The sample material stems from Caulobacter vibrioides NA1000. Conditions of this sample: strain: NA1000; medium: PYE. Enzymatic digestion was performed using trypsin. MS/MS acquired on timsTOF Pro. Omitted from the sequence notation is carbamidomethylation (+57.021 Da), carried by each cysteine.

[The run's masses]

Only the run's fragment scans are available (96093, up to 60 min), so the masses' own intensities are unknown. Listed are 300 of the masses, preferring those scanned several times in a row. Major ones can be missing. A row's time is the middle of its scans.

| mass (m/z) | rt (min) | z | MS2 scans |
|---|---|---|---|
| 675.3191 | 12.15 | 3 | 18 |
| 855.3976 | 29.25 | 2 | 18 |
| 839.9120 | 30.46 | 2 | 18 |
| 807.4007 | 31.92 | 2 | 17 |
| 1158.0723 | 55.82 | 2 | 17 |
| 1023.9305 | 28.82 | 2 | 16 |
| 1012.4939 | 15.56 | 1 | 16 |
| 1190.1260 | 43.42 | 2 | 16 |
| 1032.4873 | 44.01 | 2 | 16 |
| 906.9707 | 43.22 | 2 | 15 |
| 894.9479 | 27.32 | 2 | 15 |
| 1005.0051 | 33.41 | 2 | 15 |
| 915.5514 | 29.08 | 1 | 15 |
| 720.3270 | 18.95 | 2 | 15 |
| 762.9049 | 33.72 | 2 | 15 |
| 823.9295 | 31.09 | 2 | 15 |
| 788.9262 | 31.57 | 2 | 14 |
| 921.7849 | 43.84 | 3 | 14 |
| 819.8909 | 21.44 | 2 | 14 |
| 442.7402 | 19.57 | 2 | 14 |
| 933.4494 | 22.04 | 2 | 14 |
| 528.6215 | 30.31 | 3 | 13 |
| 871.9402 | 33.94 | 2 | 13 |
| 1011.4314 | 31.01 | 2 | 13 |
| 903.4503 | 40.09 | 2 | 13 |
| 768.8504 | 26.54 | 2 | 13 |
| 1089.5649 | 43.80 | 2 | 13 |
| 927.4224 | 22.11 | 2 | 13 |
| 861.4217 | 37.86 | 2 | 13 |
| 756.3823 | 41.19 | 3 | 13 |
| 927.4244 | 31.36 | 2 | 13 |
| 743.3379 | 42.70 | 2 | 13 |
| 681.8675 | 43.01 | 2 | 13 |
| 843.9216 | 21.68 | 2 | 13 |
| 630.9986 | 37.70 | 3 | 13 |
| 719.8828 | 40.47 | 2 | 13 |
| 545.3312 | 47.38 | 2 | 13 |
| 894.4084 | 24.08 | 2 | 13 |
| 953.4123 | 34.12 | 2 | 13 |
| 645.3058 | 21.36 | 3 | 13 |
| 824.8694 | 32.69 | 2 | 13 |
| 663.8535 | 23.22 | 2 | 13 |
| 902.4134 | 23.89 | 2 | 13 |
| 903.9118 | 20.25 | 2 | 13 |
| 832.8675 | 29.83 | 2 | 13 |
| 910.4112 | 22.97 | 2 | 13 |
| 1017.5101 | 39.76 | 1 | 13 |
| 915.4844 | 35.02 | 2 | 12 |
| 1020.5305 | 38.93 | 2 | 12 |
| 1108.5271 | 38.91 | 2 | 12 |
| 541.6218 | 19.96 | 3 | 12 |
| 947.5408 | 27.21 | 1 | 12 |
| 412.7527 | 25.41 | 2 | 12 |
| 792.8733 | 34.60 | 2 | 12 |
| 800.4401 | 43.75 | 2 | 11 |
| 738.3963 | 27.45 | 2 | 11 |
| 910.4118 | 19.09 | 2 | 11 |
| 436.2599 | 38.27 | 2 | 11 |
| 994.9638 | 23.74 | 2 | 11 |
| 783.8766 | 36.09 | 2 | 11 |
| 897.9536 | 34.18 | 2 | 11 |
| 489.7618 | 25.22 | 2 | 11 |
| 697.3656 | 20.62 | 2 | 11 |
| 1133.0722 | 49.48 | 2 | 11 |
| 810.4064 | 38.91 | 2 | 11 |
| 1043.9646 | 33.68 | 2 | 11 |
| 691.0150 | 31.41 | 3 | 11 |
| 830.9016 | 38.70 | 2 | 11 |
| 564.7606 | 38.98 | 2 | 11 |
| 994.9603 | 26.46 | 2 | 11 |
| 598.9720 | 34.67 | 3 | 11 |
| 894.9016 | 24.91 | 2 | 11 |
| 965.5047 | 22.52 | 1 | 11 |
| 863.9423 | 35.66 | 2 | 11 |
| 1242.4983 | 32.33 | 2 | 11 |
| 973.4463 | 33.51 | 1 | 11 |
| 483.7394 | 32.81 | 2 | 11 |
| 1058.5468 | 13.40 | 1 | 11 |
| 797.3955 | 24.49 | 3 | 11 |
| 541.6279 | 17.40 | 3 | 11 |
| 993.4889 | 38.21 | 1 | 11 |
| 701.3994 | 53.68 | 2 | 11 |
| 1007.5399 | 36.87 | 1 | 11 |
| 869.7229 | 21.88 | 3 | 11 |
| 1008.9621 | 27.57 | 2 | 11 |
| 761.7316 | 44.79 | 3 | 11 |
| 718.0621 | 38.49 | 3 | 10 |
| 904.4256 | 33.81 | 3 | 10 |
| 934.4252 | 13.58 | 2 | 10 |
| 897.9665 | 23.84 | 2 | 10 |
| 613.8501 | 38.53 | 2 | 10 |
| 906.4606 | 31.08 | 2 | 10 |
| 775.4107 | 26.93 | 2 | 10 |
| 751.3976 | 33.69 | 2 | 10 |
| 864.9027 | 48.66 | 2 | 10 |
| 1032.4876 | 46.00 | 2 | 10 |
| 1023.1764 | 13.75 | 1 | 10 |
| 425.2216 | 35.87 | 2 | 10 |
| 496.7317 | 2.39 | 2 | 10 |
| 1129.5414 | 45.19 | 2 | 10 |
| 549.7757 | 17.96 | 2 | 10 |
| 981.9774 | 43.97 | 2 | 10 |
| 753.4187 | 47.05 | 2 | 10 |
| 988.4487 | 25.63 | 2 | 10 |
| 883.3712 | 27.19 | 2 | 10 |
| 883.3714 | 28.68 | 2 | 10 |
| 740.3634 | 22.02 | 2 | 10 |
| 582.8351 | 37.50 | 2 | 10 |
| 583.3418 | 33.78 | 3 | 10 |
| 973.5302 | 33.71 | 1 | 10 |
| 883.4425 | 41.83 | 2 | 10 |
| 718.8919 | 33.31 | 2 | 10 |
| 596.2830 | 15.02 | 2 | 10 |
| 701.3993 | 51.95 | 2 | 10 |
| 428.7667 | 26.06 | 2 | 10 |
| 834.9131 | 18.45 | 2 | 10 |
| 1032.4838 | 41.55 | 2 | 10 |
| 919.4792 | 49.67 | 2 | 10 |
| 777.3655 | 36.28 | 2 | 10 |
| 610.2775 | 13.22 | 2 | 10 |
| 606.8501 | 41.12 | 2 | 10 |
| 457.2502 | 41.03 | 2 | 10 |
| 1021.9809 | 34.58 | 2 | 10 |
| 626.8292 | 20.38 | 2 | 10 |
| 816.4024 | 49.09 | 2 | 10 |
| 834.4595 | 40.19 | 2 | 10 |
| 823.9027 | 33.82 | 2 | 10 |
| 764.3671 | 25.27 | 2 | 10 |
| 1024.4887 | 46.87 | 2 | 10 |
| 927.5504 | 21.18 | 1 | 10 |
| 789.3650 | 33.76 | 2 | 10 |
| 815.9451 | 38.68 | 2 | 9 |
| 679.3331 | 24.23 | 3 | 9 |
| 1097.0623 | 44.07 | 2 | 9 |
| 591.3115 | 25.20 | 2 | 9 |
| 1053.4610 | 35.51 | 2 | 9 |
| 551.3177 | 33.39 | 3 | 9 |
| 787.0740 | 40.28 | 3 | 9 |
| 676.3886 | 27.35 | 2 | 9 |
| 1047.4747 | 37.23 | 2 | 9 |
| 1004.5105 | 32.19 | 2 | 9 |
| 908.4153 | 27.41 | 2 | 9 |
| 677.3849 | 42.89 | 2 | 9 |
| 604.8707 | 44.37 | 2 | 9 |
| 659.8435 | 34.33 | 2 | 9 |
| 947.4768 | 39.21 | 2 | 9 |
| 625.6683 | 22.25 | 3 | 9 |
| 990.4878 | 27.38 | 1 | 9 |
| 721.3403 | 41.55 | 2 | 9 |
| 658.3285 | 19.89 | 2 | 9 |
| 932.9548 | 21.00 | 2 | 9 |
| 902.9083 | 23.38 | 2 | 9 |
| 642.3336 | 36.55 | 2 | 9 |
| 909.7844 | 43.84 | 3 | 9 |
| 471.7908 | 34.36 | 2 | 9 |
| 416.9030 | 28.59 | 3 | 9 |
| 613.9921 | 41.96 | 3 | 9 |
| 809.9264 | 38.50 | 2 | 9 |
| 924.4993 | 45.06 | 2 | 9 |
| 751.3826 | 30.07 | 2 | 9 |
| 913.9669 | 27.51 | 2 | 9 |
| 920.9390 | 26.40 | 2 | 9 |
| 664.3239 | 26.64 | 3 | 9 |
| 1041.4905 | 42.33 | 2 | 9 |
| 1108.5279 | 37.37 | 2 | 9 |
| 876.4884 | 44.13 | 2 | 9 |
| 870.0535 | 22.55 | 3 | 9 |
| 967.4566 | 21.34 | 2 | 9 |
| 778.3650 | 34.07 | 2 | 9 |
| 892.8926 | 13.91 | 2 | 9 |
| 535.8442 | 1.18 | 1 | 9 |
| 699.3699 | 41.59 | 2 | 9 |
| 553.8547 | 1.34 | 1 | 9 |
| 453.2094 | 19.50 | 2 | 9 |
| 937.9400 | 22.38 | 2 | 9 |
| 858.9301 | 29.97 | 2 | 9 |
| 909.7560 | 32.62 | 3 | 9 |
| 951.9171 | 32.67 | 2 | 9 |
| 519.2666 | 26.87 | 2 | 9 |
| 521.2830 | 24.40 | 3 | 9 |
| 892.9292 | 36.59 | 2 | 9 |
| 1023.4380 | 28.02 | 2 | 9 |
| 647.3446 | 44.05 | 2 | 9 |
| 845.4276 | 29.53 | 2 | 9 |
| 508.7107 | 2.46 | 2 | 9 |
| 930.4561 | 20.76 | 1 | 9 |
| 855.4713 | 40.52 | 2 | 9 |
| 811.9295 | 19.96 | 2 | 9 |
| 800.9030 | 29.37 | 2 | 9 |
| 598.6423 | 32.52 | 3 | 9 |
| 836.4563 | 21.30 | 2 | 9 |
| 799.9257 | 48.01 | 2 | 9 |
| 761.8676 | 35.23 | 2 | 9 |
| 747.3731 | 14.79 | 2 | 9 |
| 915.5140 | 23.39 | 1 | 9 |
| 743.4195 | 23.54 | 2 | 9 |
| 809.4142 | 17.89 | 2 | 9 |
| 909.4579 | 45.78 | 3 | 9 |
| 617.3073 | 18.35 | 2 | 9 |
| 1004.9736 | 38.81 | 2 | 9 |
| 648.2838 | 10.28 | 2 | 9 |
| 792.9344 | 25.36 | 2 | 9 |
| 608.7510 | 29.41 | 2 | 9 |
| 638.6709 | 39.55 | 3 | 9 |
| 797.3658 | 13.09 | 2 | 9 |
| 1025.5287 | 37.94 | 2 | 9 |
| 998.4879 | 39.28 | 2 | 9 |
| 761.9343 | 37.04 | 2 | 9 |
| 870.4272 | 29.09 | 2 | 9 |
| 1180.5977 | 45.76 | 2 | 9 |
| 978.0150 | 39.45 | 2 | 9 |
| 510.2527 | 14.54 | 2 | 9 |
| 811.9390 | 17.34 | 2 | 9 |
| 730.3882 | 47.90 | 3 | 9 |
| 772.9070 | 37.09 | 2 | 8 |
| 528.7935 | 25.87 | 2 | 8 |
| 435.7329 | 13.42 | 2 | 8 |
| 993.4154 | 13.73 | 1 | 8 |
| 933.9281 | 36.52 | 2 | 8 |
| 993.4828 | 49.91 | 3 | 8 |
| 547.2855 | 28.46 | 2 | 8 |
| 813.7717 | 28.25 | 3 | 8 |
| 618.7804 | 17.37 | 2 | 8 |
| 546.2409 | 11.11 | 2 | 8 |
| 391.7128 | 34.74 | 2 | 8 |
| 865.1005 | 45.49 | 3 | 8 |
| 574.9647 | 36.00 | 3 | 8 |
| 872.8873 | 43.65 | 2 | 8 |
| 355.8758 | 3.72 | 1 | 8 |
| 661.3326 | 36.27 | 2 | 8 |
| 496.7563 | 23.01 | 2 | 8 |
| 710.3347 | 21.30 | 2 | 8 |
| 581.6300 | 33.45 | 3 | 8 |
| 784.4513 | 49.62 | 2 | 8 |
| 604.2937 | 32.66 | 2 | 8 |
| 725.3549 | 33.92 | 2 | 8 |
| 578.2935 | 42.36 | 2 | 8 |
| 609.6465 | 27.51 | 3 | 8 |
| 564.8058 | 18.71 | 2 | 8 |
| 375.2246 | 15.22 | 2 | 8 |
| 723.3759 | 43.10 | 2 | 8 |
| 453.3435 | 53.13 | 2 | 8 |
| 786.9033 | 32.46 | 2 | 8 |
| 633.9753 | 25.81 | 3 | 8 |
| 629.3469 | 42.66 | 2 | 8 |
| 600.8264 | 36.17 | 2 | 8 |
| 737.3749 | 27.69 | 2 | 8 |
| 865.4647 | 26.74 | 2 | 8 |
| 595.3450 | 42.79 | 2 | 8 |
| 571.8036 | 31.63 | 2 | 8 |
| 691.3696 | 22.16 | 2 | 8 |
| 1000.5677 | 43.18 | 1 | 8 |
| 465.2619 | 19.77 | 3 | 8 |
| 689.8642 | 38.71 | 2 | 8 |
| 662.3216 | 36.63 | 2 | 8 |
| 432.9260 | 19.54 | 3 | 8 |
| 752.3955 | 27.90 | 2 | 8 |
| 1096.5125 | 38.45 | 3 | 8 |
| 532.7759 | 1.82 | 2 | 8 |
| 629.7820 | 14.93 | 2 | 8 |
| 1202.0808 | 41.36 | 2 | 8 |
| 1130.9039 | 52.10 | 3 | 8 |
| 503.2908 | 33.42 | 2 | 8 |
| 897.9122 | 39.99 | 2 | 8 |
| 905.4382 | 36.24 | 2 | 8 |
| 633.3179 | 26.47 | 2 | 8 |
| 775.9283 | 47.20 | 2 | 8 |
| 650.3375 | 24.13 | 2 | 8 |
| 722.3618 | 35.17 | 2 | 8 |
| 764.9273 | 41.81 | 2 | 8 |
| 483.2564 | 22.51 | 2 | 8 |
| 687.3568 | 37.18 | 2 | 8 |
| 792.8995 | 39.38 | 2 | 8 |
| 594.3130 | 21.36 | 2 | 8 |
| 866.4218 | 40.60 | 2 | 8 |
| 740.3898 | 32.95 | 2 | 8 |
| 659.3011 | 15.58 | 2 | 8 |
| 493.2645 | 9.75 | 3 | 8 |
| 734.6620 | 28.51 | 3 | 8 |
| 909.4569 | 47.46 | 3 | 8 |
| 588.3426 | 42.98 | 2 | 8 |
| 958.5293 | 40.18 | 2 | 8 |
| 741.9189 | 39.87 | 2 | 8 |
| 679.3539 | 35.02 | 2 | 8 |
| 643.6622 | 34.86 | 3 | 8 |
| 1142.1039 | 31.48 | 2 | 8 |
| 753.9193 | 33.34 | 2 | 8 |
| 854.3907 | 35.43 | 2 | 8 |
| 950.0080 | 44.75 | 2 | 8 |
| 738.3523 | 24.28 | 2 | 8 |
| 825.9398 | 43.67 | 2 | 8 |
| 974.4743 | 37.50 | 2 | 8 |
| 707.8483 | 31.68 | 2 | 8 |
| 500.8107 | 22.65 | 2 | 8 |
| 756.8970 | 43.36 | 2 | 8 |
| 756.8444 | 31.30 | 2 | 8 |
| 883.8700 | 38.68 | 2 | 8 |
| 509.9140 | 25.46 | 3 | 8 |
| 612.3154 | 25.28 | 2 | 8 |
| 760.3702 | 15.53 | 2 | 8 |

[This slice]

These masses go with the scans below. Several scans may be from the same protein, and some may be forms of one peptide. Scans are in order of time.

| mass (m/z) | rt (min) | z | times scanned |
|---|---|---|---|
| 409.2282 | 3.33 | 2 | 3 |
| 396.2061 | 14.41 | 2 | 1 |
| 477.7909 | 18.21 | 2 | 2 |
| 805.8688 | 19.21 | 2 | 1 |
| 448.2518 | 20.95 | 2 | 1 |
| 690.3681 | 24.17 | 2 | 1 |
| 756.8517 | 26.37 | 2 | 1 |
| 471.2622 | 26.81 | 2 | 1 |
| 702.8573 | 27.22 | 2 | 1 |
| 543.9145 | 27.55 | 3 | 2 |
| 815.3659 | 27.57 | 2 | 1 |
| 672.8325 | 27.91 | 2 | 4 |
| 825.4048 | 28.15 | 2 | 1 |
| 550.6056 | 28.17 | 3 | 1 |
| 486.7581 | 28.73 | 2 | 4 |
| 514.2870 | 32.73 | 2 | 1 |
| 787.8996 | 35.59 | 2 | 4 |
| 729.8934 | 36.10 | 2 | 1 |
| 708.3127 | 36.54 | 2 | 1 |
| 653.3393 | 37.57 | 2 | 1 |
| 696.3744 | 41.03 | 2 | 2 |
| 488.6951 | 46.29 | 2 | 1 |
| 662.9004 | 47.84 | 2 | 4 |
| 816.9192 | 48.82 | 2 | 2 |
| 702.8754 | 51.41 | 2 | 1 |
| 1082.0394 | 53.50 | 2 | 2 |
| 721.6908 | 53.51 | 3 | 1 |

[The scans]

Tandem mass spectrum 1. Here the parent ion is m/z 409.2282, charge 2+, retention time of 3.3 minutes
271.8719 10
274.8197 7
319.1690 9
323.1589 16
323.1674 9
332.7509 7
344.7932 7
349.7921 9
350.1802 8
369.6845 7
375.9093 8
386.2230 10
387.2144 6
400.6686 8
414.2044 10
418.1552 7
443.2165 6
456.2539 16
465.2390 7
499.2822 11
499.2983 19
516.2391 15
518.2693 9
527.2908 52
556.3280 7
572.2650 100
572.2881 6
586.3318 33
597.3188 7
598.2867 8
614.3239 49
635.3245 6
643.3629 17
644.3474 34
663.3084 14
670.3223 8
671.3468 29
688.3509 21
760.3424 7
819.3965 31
Fragment matches:
456.2539: b4
527.2908: b5
614.3239: b6
671.3468: b7
499.2983: a5
586.3318: a6
Proposed peptides:
#1 LRDAASGK | 95%

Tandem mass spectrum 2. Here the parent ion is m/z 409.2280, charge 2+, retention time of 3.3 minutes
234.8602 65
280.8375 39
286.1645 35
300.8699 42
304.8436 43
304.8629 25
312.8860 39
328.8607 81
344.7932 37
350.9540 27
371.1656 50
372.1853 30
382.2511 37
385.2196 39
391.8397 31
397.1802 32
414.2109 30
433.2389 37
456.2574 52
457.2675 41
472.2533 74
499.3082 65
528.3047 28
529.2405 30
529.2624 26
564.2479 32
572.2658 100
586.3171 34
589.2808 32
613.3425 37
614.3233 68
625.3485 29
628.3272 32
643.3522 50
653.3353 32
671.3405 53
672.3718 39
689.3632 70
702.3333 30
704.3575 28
Same precursor as scan 1 and at about the same time. Shared peaks include scan 1's b4, b6 and b7.
Fragment matches:
433.2389: y5
704.3575: y7
385.2196: b3
456.2574: b4
614.3233: b6
671.3405: b7
653.3353: b7-H2O
643.3522: a7
Proposed peptides:
#1 LRDAASGK | 95%

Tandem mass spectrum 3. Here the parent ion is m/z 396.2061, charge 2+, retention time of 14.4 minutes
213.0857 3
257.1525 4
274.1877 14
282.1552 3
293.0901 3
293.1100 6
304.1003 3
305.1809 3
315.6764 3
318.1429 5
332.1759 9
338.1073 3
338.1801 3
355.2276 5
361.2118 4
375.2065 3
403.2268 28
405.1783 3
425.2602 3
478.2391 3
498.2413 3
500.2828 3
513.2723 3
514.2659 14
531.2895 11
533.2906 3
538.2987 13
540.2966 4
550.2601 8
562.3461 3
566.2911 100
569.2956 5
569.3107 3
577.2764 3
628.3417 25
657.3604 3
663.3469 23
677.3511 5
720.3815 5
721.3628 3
Fragment matches:
274.1877: y2
403.2268: y3
566.2911: y4
663.3469: y5
332.1759: y5++
318.1429: internal GPY
Proposed peptides:
#1 AGPYEVR | 99%

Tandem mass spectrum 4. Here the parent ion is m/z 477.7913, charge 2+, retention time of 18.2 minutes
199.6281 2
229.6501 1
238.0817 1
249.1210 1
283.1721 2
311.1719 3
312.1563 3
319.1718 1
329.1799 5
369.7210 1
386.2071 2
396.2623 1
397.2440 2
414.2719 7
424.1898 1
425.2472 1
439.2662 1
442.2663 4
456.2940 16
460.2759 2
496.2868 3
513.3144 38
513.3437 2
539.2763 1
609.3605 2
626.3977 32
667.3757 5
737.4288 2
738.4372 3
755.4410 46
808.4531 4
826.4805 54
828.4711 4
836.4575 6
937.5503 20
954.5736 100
Fragment matches:
456.2940: y4
513.3144: y5
626.3977: y6
755.4410: y7
826.4805: y8
329.1799: b3
442.2663: b4
667.3757: b7
439.2662: y4-NH3
496.2868: y5-NH3
737.4288: y7-H2O
311.1719: b3-H2O
312.1563: b3-NH3
414.2719: a4
954.5736: precursor
Proposed peptides:
#1 KAELGPALR | 99%

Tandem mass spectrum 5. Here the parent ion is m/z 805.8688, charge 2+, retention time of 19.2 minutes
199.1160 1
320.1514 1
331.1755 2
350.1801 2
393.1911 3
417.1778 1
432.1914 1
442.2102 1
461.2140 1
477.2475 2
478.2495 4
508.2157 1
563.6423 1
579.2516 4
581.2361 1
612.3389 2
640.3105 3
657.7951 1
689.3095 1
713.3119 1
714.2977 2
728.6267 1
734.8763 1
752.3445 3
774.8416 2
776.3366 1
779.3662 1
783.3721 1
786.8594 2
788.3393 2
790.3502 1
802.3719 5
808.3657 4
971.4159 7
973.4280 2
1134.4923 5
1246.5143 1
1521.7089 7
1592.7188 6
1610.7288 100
Fragment matches:
393.1911: y3
508.2157: y4
579.2516: y5
808.3657: y7
971.4159: y8
1134.4923: y9
713.3119: y11++
477.2475: b4
640.3105: b5
689.3095: y6-H2O
790.3502: y7-H2O
331.1755: b3-H2O
1610.7288: precursor
Proposed peptides:
#1 GKYQYYTQADMSR | 99%

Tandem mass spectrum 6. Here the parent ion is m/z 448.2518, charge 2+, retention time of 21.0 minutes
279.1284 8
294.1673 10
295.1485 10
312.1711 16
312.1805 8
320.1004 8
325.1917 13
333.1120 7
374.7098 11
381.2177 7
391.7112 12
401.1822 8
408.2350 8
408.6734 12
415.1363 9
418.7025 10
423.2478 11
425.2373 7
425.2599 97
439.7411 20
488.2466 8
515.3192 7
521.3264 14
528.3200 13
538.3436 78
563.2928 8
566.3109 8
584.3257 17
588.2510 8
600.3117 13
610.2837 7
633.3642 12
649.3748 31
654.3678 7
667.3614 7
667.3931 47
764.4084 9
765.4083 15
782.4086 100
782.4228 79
Fragment matches:
312.1805: y2
425.2599: y3
538.3436: y4
667.3931: y5
782.4086: y6
391.7112: y6++
584.3257: b5
294.1673: y2-H2O
295.1485: y2-NH3
408.2350: y3-NH3
521.3264: y4-NH3
649.3748: y5-H2O
325.1917: y5-H2O++
764.4084: y6-H2O
566.3109: b5-H2O
439.7411: precursor-NH3++
Proposed peptides:
#1 LDELLHR | 99%

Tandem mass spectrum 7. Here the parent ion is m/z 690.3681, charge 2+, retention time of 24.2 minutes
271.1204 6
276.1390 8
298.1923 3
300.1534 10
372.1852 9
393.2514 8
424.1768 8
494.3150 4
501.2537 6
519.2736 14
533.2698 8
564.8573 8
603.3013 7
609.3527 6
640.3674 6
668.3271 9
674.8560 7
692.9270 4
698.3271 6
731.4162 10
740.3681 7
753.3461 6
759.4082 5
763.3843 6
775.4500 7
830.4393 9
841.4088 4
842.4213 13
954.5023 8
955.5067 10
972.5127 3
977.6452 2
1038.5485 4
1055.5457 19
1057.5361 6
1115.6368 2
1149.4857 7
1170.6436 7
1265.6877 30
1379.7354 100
Fragment matches:
603.3013: y5
740.3681: y6
841.4088: y7
954.5023: y8
1055.5457: y9
1265.6877: y11
640.3674: b7
519.2736: y9-H2O++
759.4082: b8-H2O
830.4393: b9-H2O
1379.7354: precursor
300.1534: internal AEV
Proposed peptides:
#1 GGPITLTHAEVER | 99%

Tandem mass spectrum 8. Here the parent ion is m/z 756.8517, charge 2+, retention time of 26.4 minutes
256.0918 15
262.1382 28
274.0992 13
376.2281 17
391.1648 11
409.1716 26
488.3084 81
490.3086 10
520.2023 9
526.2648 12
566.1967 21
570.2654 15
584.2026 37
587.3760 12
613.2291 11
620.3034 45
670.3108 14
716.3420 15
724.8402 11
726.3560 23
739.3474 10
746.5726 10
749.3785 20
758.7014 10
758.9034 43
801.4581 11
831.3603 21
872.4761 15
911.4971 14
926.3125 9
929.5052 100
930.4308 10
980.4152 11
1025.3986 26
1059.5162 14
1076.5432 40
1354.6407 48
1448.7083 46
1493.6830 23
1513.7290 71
Fragment matches:
262.1382: y2
488.3084: y4
587.3760: y5
872.4761: y8
929.5052: y9
1076.5432: y10
620.3034: y11++
1354.6407: y12
274.0992: b3
584.2026: b5
926.3125: b9
1025.3986: b10
911.4971: y9-H2O
1059.5162: y10-NH3
256.0918: b3-H2O
520.2023: b5-CH4SO
566.1967: b5-H2O
Proposed peptides:
#1 ASDYM[Oxidation]GNGNVLLDK | 99%

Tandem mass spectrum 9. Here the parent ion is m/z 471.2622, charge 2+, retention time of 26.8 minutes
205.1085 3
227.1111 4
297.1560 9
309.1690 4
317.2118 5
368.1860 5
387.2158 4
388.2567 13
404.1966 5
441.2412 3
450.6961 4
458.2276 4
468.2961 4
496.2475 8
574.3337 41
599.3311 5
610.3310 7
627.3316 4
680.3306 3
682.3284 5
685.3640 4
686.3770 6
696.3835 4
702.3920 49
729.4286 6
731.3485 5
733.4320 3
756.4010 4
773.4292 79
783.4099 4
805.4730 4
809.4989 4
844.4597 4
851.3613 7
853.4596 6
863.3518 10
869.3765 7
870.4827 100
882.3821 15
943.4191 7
Fragment matches:
388.2567: y4
574.3337: y5
702.3920: y6
773.4292: y7
387.2158: y7++
870.4827: y8
682.3284: b7
685.3640: y6-NH3
756.4010: y7-NH3
853.4596: y8-NH3
297.1560: internal PAQ
Proposed peptides:
#1 APAQWAGLK | 99%

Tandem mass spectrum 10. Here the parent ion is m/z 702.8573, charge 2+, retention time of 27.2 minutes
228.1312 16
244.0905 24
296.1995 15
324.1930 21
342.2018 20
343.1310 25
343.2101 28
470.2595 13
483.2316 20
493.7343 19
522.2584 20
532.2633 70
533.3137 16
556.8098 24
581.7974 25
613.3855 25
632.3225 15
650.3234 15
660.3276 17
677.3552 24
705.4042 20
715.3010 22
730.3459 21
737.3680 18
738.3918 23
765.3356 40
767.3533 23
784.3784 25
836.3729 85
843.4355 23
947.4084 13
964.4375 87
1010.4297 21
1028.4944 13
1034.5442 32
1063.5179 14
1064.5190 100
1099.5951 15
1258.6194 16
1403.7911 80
Fragment matches:
522.2584: y4
650.3234: y5
765.3356: y6
836.3729: y7
964.4375: y8
1063.5179: y9
532.2633: y9++
581.7974: y10++
342.2018: b3
1258.6194: b11
947.4084: y8-NH3
324.1930: b3-H2O
Proposed peptides:
#1 ELVVQADQM[Oxidation]DLK | 99%

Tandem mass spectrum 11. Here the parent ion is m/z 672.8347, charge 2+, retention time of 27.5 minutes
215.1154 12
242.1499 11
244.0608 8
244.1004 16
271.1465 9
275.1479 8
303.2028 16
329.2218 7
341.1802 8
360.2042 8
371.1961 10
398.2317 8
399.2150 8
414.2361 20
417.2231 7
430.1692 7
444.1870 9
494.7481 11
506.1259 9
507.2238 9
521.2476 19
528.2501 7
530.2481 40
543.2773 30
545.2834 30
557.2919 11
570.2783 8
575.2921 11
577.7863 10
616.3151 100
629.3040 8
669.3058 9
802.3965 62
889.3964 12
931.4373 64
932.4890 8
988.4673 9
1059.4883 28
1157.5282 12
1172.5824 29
Fragment matches:
360.2042: y3
417.2231: y4
545.2834: y5
616.3151: y6
802.3965: y7
931.4373: y8
1059.4883: y9
530.2481: y9++
1172.5824: y10
414.2361: b4
543.2773: b5
215.1154: y2-NH3
528.2501: y5-NH3
521.2476: y9-H2O++
577.7863: y10-H2O++
242.1499: internal LQ
371.1961: internal LQE
444.1870: internal QEW
Proposed peptides:
#1 TALQEWAQGQGR | 99%

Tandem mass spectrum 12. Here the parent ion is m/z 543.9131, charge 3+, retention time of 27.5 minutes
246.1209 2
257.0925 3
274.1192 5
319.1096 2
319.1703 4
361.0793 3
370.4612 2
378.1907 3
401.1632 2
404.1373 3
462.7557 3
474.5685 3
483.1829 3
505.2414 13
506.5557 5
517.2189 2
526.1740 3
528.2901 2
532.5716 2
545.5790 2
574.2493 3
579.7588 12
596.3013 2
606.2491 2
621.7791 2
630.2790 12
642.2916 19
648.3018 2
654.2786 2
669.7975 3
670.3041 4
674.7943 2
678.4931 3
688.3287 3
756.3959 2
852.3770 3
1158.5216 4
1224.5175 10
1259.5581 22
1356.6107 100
Fragment matches:
319.1703: y3
505.2414: y5
642.2916: y6
378.1907: y7++
1158.5216: y10
579.7588: y10++
1259.5581: y11
630.2790: y11++
1356.6107: y12
274.1192: b2
621.7791: y11-NH3++
669.7975: y12-H2O++
670.3041: y12-NH3++
404.1373: internal GCW
517.2189: internal GCWL
Proposed peptides:
#1 LCPTGCWLHGEGSR | 99%

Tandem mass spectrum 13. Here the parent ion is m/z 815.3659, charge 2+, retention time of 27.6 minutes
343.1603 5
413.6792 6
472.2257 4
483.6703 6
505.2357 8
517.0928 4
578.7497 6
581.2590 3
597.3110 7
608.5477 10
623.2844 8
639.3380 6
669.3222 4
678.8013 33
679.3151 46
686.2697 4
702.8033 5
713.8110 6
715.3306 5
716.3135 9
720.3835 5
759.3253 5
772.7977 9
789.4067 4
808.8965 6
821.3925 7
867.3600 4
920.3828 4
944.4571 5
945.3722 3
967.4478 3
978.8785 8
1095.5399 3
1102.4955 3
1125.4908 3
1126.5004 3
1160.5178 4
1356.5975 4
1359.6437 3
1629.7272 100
Fragment matches:
505.2357: y5
1356.5975: y12
678.8013: y12++
472.2257: b4
1125.4908: b9
1629.7272: precursor
1126.5004: b9 M+1
Proposed peptides:
#1 LCPTGCWLHGEGSR | 60%

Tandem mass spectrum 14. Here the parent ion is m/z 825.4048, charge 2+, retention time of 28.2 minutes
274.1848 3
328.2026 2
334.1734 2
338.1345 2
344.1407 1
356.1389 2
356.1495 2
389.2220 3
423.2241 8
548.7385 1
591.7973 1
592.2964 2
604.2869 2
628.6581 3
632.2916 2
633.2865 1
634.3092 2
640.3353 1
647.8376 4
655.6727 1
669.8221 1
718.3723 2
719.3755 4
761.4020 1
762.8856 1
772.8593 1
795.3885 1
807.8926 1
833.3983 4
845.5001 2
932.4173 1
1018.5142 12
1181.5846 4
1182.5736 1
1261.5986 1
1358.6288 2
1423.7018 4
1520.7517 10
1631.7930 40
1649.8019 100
Fragment matches:
274.1848: y2
389.2220: y3
718.3723: y6
833.3983: y7
1018.5142: y9
1181.5846: y10
647.8376: y11++
1423.7018: y12
1520.7517: y13
356.1495: b3
632.2916: b5
1261.5986: b11
338.1345: b3-H2O
1358.6288: b12-H2O
1649.8019: precursor
334.1734: internal IYG
Proposed peptides:
#1 EPEIYGKDTLDDVR | 99%

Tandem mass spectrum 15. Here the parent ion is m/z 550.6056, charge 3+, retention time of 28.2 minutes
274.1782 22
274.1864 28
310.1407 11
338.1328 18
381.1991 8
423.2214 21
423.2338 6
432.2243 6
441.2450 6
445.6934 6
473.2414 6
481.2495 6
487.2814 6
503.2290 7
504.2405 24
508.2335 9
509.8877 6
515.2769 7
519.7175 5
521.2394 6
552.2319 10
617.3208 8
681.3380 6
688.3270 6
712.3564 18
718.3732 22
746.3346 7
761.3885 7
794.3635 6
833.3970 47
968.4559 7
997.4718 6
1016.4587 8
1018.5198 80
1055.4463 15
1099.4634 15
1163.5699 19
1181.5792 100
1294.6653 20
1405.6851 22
The same neutral mass as scan 14, at another charge and at about the same time. Recurring here: that scan's y2, y6, y7, y9 and y10.
Fragment matches:
274.1864: y2
504.2405: y4
617.3208: y5
718.3732: y6
833.3970: y7
481.2495: y8++
1018.5198: y9
1181.5792: y10
1294.6653: y11
432.2243: y11+++
712.3564: y12++
1163.5699: y10-H2O
1405.6851: y12-H2O
338.1328: b3-H2O
1016.4587: b9-NH3
508.2335: b9-H2O++
Proposed peptides:
#1 EPEIYGKDTLDDVR | 99%

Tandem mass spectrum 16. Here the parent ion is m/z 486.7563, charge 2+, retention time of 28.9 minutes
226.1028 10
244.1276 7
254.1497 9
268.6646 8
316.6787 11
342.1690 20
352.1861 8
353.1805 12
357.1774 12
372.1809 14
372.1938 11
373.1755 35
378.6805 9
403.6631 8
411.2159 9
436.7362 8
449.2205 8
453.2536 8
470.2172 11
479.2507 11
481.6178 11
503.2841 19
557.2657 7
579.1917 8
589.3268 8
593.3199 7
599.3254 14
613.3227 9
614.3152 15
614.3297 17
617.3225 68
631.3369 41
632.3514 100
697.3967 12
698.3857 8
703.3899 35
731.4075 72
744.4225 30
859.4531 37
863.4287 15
Fragment matches:
503.2841: y4
631.3369: y5
744.4225: y6
859.4531: y7
342.1690: b3
470.2172: b4
244.1276: y2-H2O
372.1938: y3-H2O
373.1755: y3-NH3
613.3227: y5-H2O
614.3152: y5-NH3
357.1774: internal DLQ
Proposed peptides:
#1 [Acetyl]-ADLQLQDK | 99%

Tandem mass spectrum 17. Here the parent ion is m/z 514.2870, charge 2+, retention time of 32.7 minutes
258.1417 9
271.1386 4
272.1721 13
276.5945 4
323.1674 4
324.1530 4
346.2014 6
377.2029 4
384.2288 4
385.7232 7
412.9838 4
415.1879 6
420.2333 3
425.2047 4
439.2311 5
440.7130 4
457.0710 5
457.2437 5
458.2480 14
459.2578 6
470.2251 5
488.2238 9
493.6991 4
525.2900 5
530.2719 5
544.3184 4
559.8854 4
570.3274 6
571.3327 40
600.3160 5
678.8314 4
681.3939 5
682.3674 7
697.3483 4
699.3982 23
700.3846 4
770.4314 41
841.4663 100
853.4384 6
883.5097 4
Fragment matches:
272.1721: y2
458.2480: y3
571.3327: y4
699.3982: y5
770.4314: y6
385.7232: y6++
841.4663: y7
258.1417: b3
457.2437: b5
570.3274: b6
682.3674: y5-NH3
377.2029: y6-NH3++
439.2311: b5-H2O
271.1386: internal AAQ
Proposed peptides:
#1 SVAAQIWPR | 99%

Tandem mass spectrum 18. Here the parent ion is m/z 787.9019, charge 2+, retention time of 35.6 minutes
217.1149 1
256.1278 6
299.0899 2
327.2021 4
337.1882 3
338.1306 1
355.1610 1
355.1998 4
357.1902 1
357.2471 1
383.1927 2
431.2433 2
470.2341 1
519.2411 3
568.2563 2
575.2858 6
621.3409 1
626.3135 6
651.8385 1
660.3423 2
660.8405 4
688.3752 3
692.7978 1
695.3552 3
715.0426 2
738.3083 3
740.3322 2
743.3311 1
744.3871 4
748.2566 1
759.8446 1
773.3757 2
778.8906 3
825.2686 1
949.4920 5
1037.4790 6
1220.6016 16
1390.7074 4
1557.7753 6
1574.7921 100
Fragment matches:
431.2433: y4
575.2858: y6
688.3752: y7
949.4920: y9
1220.6016: y12
660.3423: y13++
1390.7074: y14
744.3871: y15++
256.1278: b3
355.1998: b4
626.3135: b7
773.3757: b8
357.1902: y3-NH3
651.8385: y13-NH3++
337.1882: b4-H2O
327.2021: a4
778.8906: precursor-H2O++
1574.7921: precursor
383.1927: internal PAVN[Deamidated]
Proposed peptides:
#1 SPAVN[Deamidated]GVFNLGSGQAR | 98%

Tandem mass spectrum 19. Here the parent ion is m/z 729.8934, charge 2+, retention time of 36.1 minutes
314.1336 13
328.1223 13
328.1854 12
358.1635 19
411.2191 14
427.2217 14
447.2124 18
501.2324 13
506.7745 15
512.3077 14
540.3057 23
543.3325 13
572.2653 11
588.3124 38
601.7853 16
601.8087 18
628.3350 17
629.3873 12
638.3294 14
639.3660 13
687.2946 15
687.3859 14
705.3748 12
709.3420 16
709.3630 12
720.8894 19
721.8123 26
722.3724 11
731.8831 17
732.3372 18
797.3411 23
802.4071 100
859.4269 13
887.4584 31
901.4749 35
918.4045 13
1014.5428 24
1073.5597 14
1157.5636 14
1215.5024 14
Fragment matches:
588.3124: y5
687.3859: y6
802.4071: y7
901.4749: y8
427.2217: b4-H2O
540.3057: b5-H2O
639.3660: b6-H2O
720.8894: precursor-H2O++
328.1854: internal LVD
Proposed peptides:
#1 LTETLVDVNEVAR | 90%

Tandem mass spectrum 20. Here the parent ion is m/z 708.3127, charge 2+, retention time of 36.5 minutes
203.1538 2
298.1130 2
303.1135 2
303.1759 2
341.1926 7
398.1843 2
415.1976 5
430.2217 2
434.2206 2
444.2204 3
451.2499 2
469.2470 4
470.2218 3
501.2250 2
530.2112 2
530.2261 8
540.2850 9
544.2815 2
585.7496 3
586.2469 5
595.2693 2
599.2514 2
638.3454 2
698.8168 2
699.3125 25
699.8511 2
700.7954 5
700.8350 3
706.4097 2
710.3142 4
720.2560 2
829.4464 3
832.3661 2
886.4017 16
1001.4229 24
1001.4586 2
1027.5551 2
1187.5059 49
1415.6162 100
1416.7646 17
Fragment matches:
341.1926: y3
469.2470: y4
540.2850: y5
886.4017: y7
1001.4229: y8
501.2250: y8++
1187.5059: y9
415.1976: b3
530.2261: b4
585.7496: y9-NH3++
699.3125: precursor-H2O++
1415.6162: precursor
Proposed peptides:
#1 DLWDWCAQHGK | 99%

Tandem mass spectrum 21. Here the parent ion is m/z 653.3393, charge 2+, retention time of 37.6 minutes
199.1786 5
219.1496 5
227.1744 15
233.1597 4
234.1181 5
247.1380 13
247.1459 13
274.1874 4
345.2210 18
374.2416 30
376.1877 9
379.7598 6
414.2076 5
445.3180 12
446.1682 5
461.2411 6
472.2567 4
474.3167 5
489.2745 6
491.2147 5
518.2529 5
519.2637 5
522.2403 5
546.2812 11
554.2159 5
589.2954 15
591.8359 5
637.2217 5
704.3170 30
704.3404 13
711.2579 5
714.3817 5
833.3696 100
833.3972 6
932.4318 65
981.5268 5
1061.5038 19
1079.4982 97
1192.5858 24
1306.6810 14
Fragment matches:
274.1874: y2
345.2210: y3
589.2954: y5
704.3170: y6
833.3696: y7
932.4318: y8
1079.4982: y9
1192.5858: y10
227.1744: b2
374.2416: b3
1061.5038: y9-H2O
199.1786: a2
219.1496: internal FV-CO
247.1459: internal FV
376.1877: internal FVE
491.2147: internal FVED
Proposed peptides:
#1 ILFVEDEDAVR | 99%

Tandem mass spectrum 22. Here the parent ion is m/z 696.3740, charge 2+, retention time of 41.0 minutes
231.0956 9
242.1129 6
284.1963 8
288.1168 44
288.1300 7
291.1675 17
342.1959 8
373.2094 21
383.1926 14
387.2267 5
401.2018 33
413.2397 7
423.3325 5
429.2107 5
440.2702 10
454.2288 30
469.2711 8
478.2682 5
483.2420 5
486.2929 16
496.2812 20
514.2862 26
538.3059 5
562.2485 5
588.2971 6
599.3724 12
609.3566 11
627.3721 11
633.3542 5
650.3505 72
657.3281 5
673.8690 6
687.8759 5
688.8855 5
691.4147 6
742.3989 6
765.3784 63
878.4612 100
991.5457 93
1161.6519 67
Fragment matches:
291.1675: y3
454.2288: y4
650.3505: y6
765.3784: y7
383.1926: y7++
878.4612: y8
991.5457: y9
496.2812: y9++
1161.6519: y11
231.0956: b2
288.1168: b3
401.2018: b4
514.2862: b5
627.3721: b6
742.3989: b7
609.3566: b6-H2O
373.2094: a4
486.2929: a5
599.3724: a6
284.1963: internal GLL
413.2397: internal EGLL
Proposed peptides:
#1 TEGLLLDPVYSGK | 99%

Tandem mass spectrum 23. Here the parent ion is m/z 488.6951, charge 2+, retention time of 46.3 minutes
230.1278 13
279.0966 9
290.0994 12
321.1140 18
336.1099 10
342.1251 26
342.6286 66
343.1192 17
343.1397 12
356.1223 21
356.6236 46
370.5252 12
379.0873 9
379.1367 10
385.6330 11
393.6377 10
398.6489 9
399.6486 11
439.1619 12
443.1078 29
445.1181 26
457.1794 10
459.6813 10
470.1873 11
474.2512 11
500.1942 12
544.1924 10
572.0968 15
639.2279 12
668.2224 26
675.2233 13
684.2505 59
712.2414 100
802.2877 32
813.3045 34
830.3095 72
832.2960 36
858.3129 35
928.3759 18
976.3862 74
Fragment matches: no assignments
Proposed peptides: no reliable match

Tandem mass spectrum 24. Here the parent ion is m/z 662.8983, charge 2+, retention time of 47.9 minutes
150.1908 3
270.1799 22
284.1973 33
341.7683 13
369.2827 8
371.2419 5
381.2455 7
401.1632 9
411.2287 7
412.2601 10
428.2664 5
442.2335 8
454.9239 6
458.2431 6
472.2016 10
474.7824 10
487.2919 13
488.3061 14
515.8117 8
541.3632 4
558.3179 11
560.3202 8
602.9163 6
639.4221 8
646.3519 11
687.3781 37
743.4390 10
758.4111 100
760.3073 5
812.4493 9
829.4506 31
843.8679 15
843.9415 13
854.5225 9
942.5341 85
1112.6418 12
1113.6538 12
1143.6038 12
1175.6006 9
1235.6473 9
Fragment matches:
487.2919: y4
687.3781: y6
758.4111: y7
829.4506: y8
942.5341: y9
1112.6418: y11
270.1799: b3
284.1973: internal LGL
1113.6538: y11 M+1
Proposed peptides:
#1 VLGLLAAEALAQR | 99%

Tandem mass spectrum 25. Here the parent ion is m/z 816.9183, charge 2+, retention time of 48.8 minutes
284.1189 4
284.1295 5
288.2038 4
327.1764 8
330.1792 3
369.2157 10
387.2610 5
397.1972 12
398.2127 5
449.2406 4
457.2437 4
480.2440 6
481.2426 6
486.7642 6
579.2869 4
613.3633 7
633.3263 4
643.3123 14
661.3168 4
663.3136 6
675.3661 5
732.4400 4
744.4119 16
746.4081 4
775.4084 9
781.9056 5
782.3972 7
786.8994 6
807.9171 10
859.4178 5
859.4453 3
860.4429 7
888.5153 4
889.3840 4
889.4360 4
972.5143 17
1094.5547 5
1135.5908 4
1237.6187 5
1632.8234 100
Fragment matches:
288.2038: y2
613.3633: y5
744.4119: y6
859.4453: y7
972.5143: y8
486.7642: y8++
1135.5908: y9
675.3661: y11++
284.1189: b3
661.3168: b6
889.4360: b8
480.2440: b5-H2O
643.3123: b6-H2O
633.3263: a6
807.9171: precursor-H2O++
Proposed peptides:
#1 APDITYIDMPEVLR | 99%

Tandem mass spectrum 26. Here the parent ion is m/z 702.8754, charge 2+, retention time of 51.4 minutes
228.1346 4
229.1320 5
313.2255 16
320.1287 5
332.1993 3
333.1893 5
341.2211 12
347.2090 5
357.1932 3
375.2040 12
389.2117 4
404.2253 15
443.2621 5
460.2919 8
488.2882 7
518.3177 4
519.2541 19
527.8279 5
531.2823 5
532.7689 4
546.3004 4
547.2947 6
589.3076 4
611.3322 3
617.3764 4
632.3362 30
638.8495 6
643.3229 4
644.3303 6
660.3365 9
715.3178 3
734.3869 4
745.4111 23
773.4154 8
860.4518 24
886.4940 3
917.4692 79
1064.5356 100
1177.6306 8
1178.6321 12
Fragment matches:
333.1893: y3
404.2253: y4
519.2541: y5
632.3362: y6
745.4111: y7
860.4518: y8
917.4692: y9
1064.5356: y10
532.7689: y10++
1177.6306: y11
589.3076: y11++
638.8495: y12++
228.1346: b3
341.2211: b4
488.2882: b5
660.3365: b7
773.4154: b8
886.4940: b9
313.2255: a4
460.2919: a5
1178.6321: y11 M+1
Proposed peptides:
#1 AGVLFGDLIDAASR | 99%

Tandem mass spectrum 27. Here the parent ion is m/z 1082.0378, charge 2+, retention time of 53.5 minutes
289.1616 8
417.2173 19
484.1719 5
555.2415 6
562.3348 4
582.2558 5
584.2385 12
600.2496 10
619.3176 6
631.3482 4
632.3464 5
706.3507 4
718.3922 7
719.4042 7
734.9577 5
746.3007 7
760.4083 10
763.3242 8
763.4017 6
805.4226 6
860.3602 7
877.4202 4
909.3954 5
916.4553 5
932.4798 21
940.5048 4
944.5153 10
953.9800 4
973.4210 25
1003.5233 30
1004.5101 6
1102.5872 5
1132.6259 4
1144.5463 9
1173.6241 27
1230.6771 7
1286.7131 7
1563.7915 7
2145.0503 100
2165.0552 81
Fragment matches:
289.1616: y3
417.2173: y5
631.3482: y7
760.4083: y8
932.4798: y10
1003.5233: y11
1102.5872: y12
1173.6241: y13
1286.7131: y14
1563.7915: y16
763.3242: b6
484.1719: b4-NH3
582.2558: b5-H2O
746.3007: b6-NH3
973.4210: b8-NH3
Proposed peptides:
#1 QEENVYNLAVATAETIGAGGR | 99%

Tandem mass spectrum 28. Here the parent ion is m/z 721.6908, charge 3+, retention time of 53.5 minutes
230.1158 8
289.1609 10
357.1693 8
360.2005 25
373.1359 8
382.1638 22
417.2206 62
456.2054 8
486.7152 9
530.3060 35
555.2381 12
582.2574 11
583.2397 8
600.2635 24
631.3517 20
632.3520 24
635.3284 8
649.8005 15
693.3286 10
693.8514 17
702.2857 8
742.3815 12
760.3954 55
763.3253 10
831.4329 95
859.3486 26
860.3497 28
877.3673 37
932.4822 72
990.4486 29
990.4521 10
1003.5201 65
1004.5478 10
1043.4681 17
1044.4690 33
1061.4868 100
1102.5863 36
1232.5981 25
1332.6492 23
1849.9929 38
The same neutral mass as scan 27, in a different charge state and at about the same time. The peaks in common include that scan's b6, y3, y5, y7, y8, y10, y11 and y12.
Fragment matches:
289.1609: y3
360.2005: y4
417.2206: y5
530.3060: y6
631.3517: y7
760.3954: y8
831.4329: y9
932.4822: y10
1003.5201: y11
1102.5863: y12
600.2635: b5
763.3253: b6
877.3673: b7
990.4521: b8
1061.4868: b9
1332.6492: b12
742.3815: y8-H2O
582.2574: b5-H2O
583.2397: b5-NH3
859.3486: b7-H2O
860.3497: b7-NH3
1043.4681: b9-H2O
1044.4690: b9-NH3
230.1158: a2
373.1359: internal EEN
Proposed peptides:
#1 QEENVYNLAVATAETIGAGGR | 99%

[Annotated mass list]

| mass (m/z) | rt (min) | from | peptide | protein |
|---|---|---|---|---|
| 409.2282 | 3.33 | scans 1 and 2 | LRDAASGK | hldD |
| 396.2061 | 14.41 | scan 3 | AGPYEVR | cckA |
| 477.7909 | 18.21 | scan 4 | KAELGPALR | rnc |
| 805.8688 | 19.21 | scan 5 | GKYQYYTQADMSR | hldD |
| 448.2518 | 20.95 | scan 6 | LDELLHR | cckA |
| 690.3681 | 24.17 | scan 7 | GGPITLTHAEVER | UDP-N-acetylglucosamine 4,6-dehydratase/UDP-D-quinovosamine 4-dehydrogenase (A0A0H3CEK5) |
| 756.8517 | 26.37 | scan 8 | ASDYM[Oxidation]GNGNVLLDK | D-cysteine desulfhydrase (A0A0H3CB47) |
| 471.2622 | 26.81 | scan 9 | APAQWAGLK | hldD |
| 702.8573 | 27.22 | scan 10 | ELVVQADQM[Oxidation]DLK | D-cysteine desulfhydrase (A0A0H3CB47) |
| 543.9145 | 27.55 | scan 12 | LCPTGCWLHGEGSR | MCP-signal associated domain protein (A0A0H3CB44) |
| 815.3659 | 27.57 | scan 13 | LCPTGCWLHGEGSR (uncertain) | MCP-signal associated domain protein (A0A0H3CB44), if the peptide is right |
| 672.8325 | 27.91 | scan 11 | TALQEWAQGQGR | rnc |
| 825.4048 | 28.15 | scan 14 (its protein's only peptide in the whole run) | EPEIYGKDTLDDVR | aroQ (rests on one peptide) |
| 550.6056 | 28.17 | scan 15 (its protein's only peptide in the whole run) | EPEIYGKDTLDDVR | aroQ (rests on one peptide) |
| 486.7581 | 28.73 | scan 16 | [Acetyl]-ADLQLQDK | cckA |
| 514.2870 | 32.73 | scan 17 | SVAAQIWPR | hldD |
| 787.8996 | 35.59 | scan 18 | SPAVN[Deamidated]GVFNLGSGQAR | hldD |
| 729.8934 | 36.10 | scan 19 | LTETLVDVNEVAR | UDP-N-acetylglucosamine 4,6-dehydratase/UDP-D-quinovosamine 4-dehydrogenase (A0A0H3CEK5) |
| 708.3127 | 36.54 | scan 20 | DLWDWCAQHGK | hldD |
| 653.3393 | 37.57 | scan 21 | ILFVEDEDAVR | cckA |
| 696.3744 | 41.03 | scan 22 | TEGLLLDPVYSGK | D-cysteine desulfhydrase (A0A0H3CB47) |
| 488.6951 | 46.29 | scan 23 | not assigned | - |
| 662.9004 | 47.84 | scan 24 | VLGLLAAEALAQR | rnc |
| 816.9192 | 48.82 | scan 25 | APDITYIDMPEVLR | hldD |
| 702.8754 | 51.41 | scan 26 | AGVLFGDLIDAASR | cckA |
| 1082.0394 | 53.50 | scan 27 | QEENVYNLAVATAETIGAGGR | D-cysteine desulfhydrase (A0A0H3CB47) |
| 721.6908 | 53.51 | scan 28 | QEENVYNLAVATAETIGAGGR | D-cysteine desulfhydrase (A0A0H3CB47) |

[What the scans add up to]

- Scans 1, 2, 5, 9, 17, 18, 20 and 25: 7 peptides of ADP-L-glycero-D-manno-heptose-6-epimerase (hldD, A0A0H3C831). These scans cover residues 37-44, 103-113, 169-177, 194-202, 244-259 and 275-301 of its 333 residues.
- Scans 3, 6, 16, 21 and 26: 5 peptides of histidine kinase (cckA, A0A0H3C8Q4). These scans cover residues 2-9, 236-249, 261-267, 335-341 and 573-583 of its 691 residues.
- Scans 4, 11 and 24: 3 peptides of Ribonuclease 3 (rnc, B8H627). These scans cover residues 54-66, 94-102 and 164-175 of its 231 residues.
- Scans 7 and 19: 2 peptides of UDP-N-acetylglucosamine 4,6-dehydratase/UDP-D-quinovosamine 4-dehydrogenase (CCNA_03316, A0A0H3CEK5). These scans cover residues 468-480 and 552-564 of its 627 residues.
- Scans 8, 10, 22, 27 and 28: 4 peptides of D-cysteine desulfhydrase (CCNA_02112, A0A0H3CB47). These scans cover residues 104-117, 172-183, 225-245 and 279-291 of its 333 residues.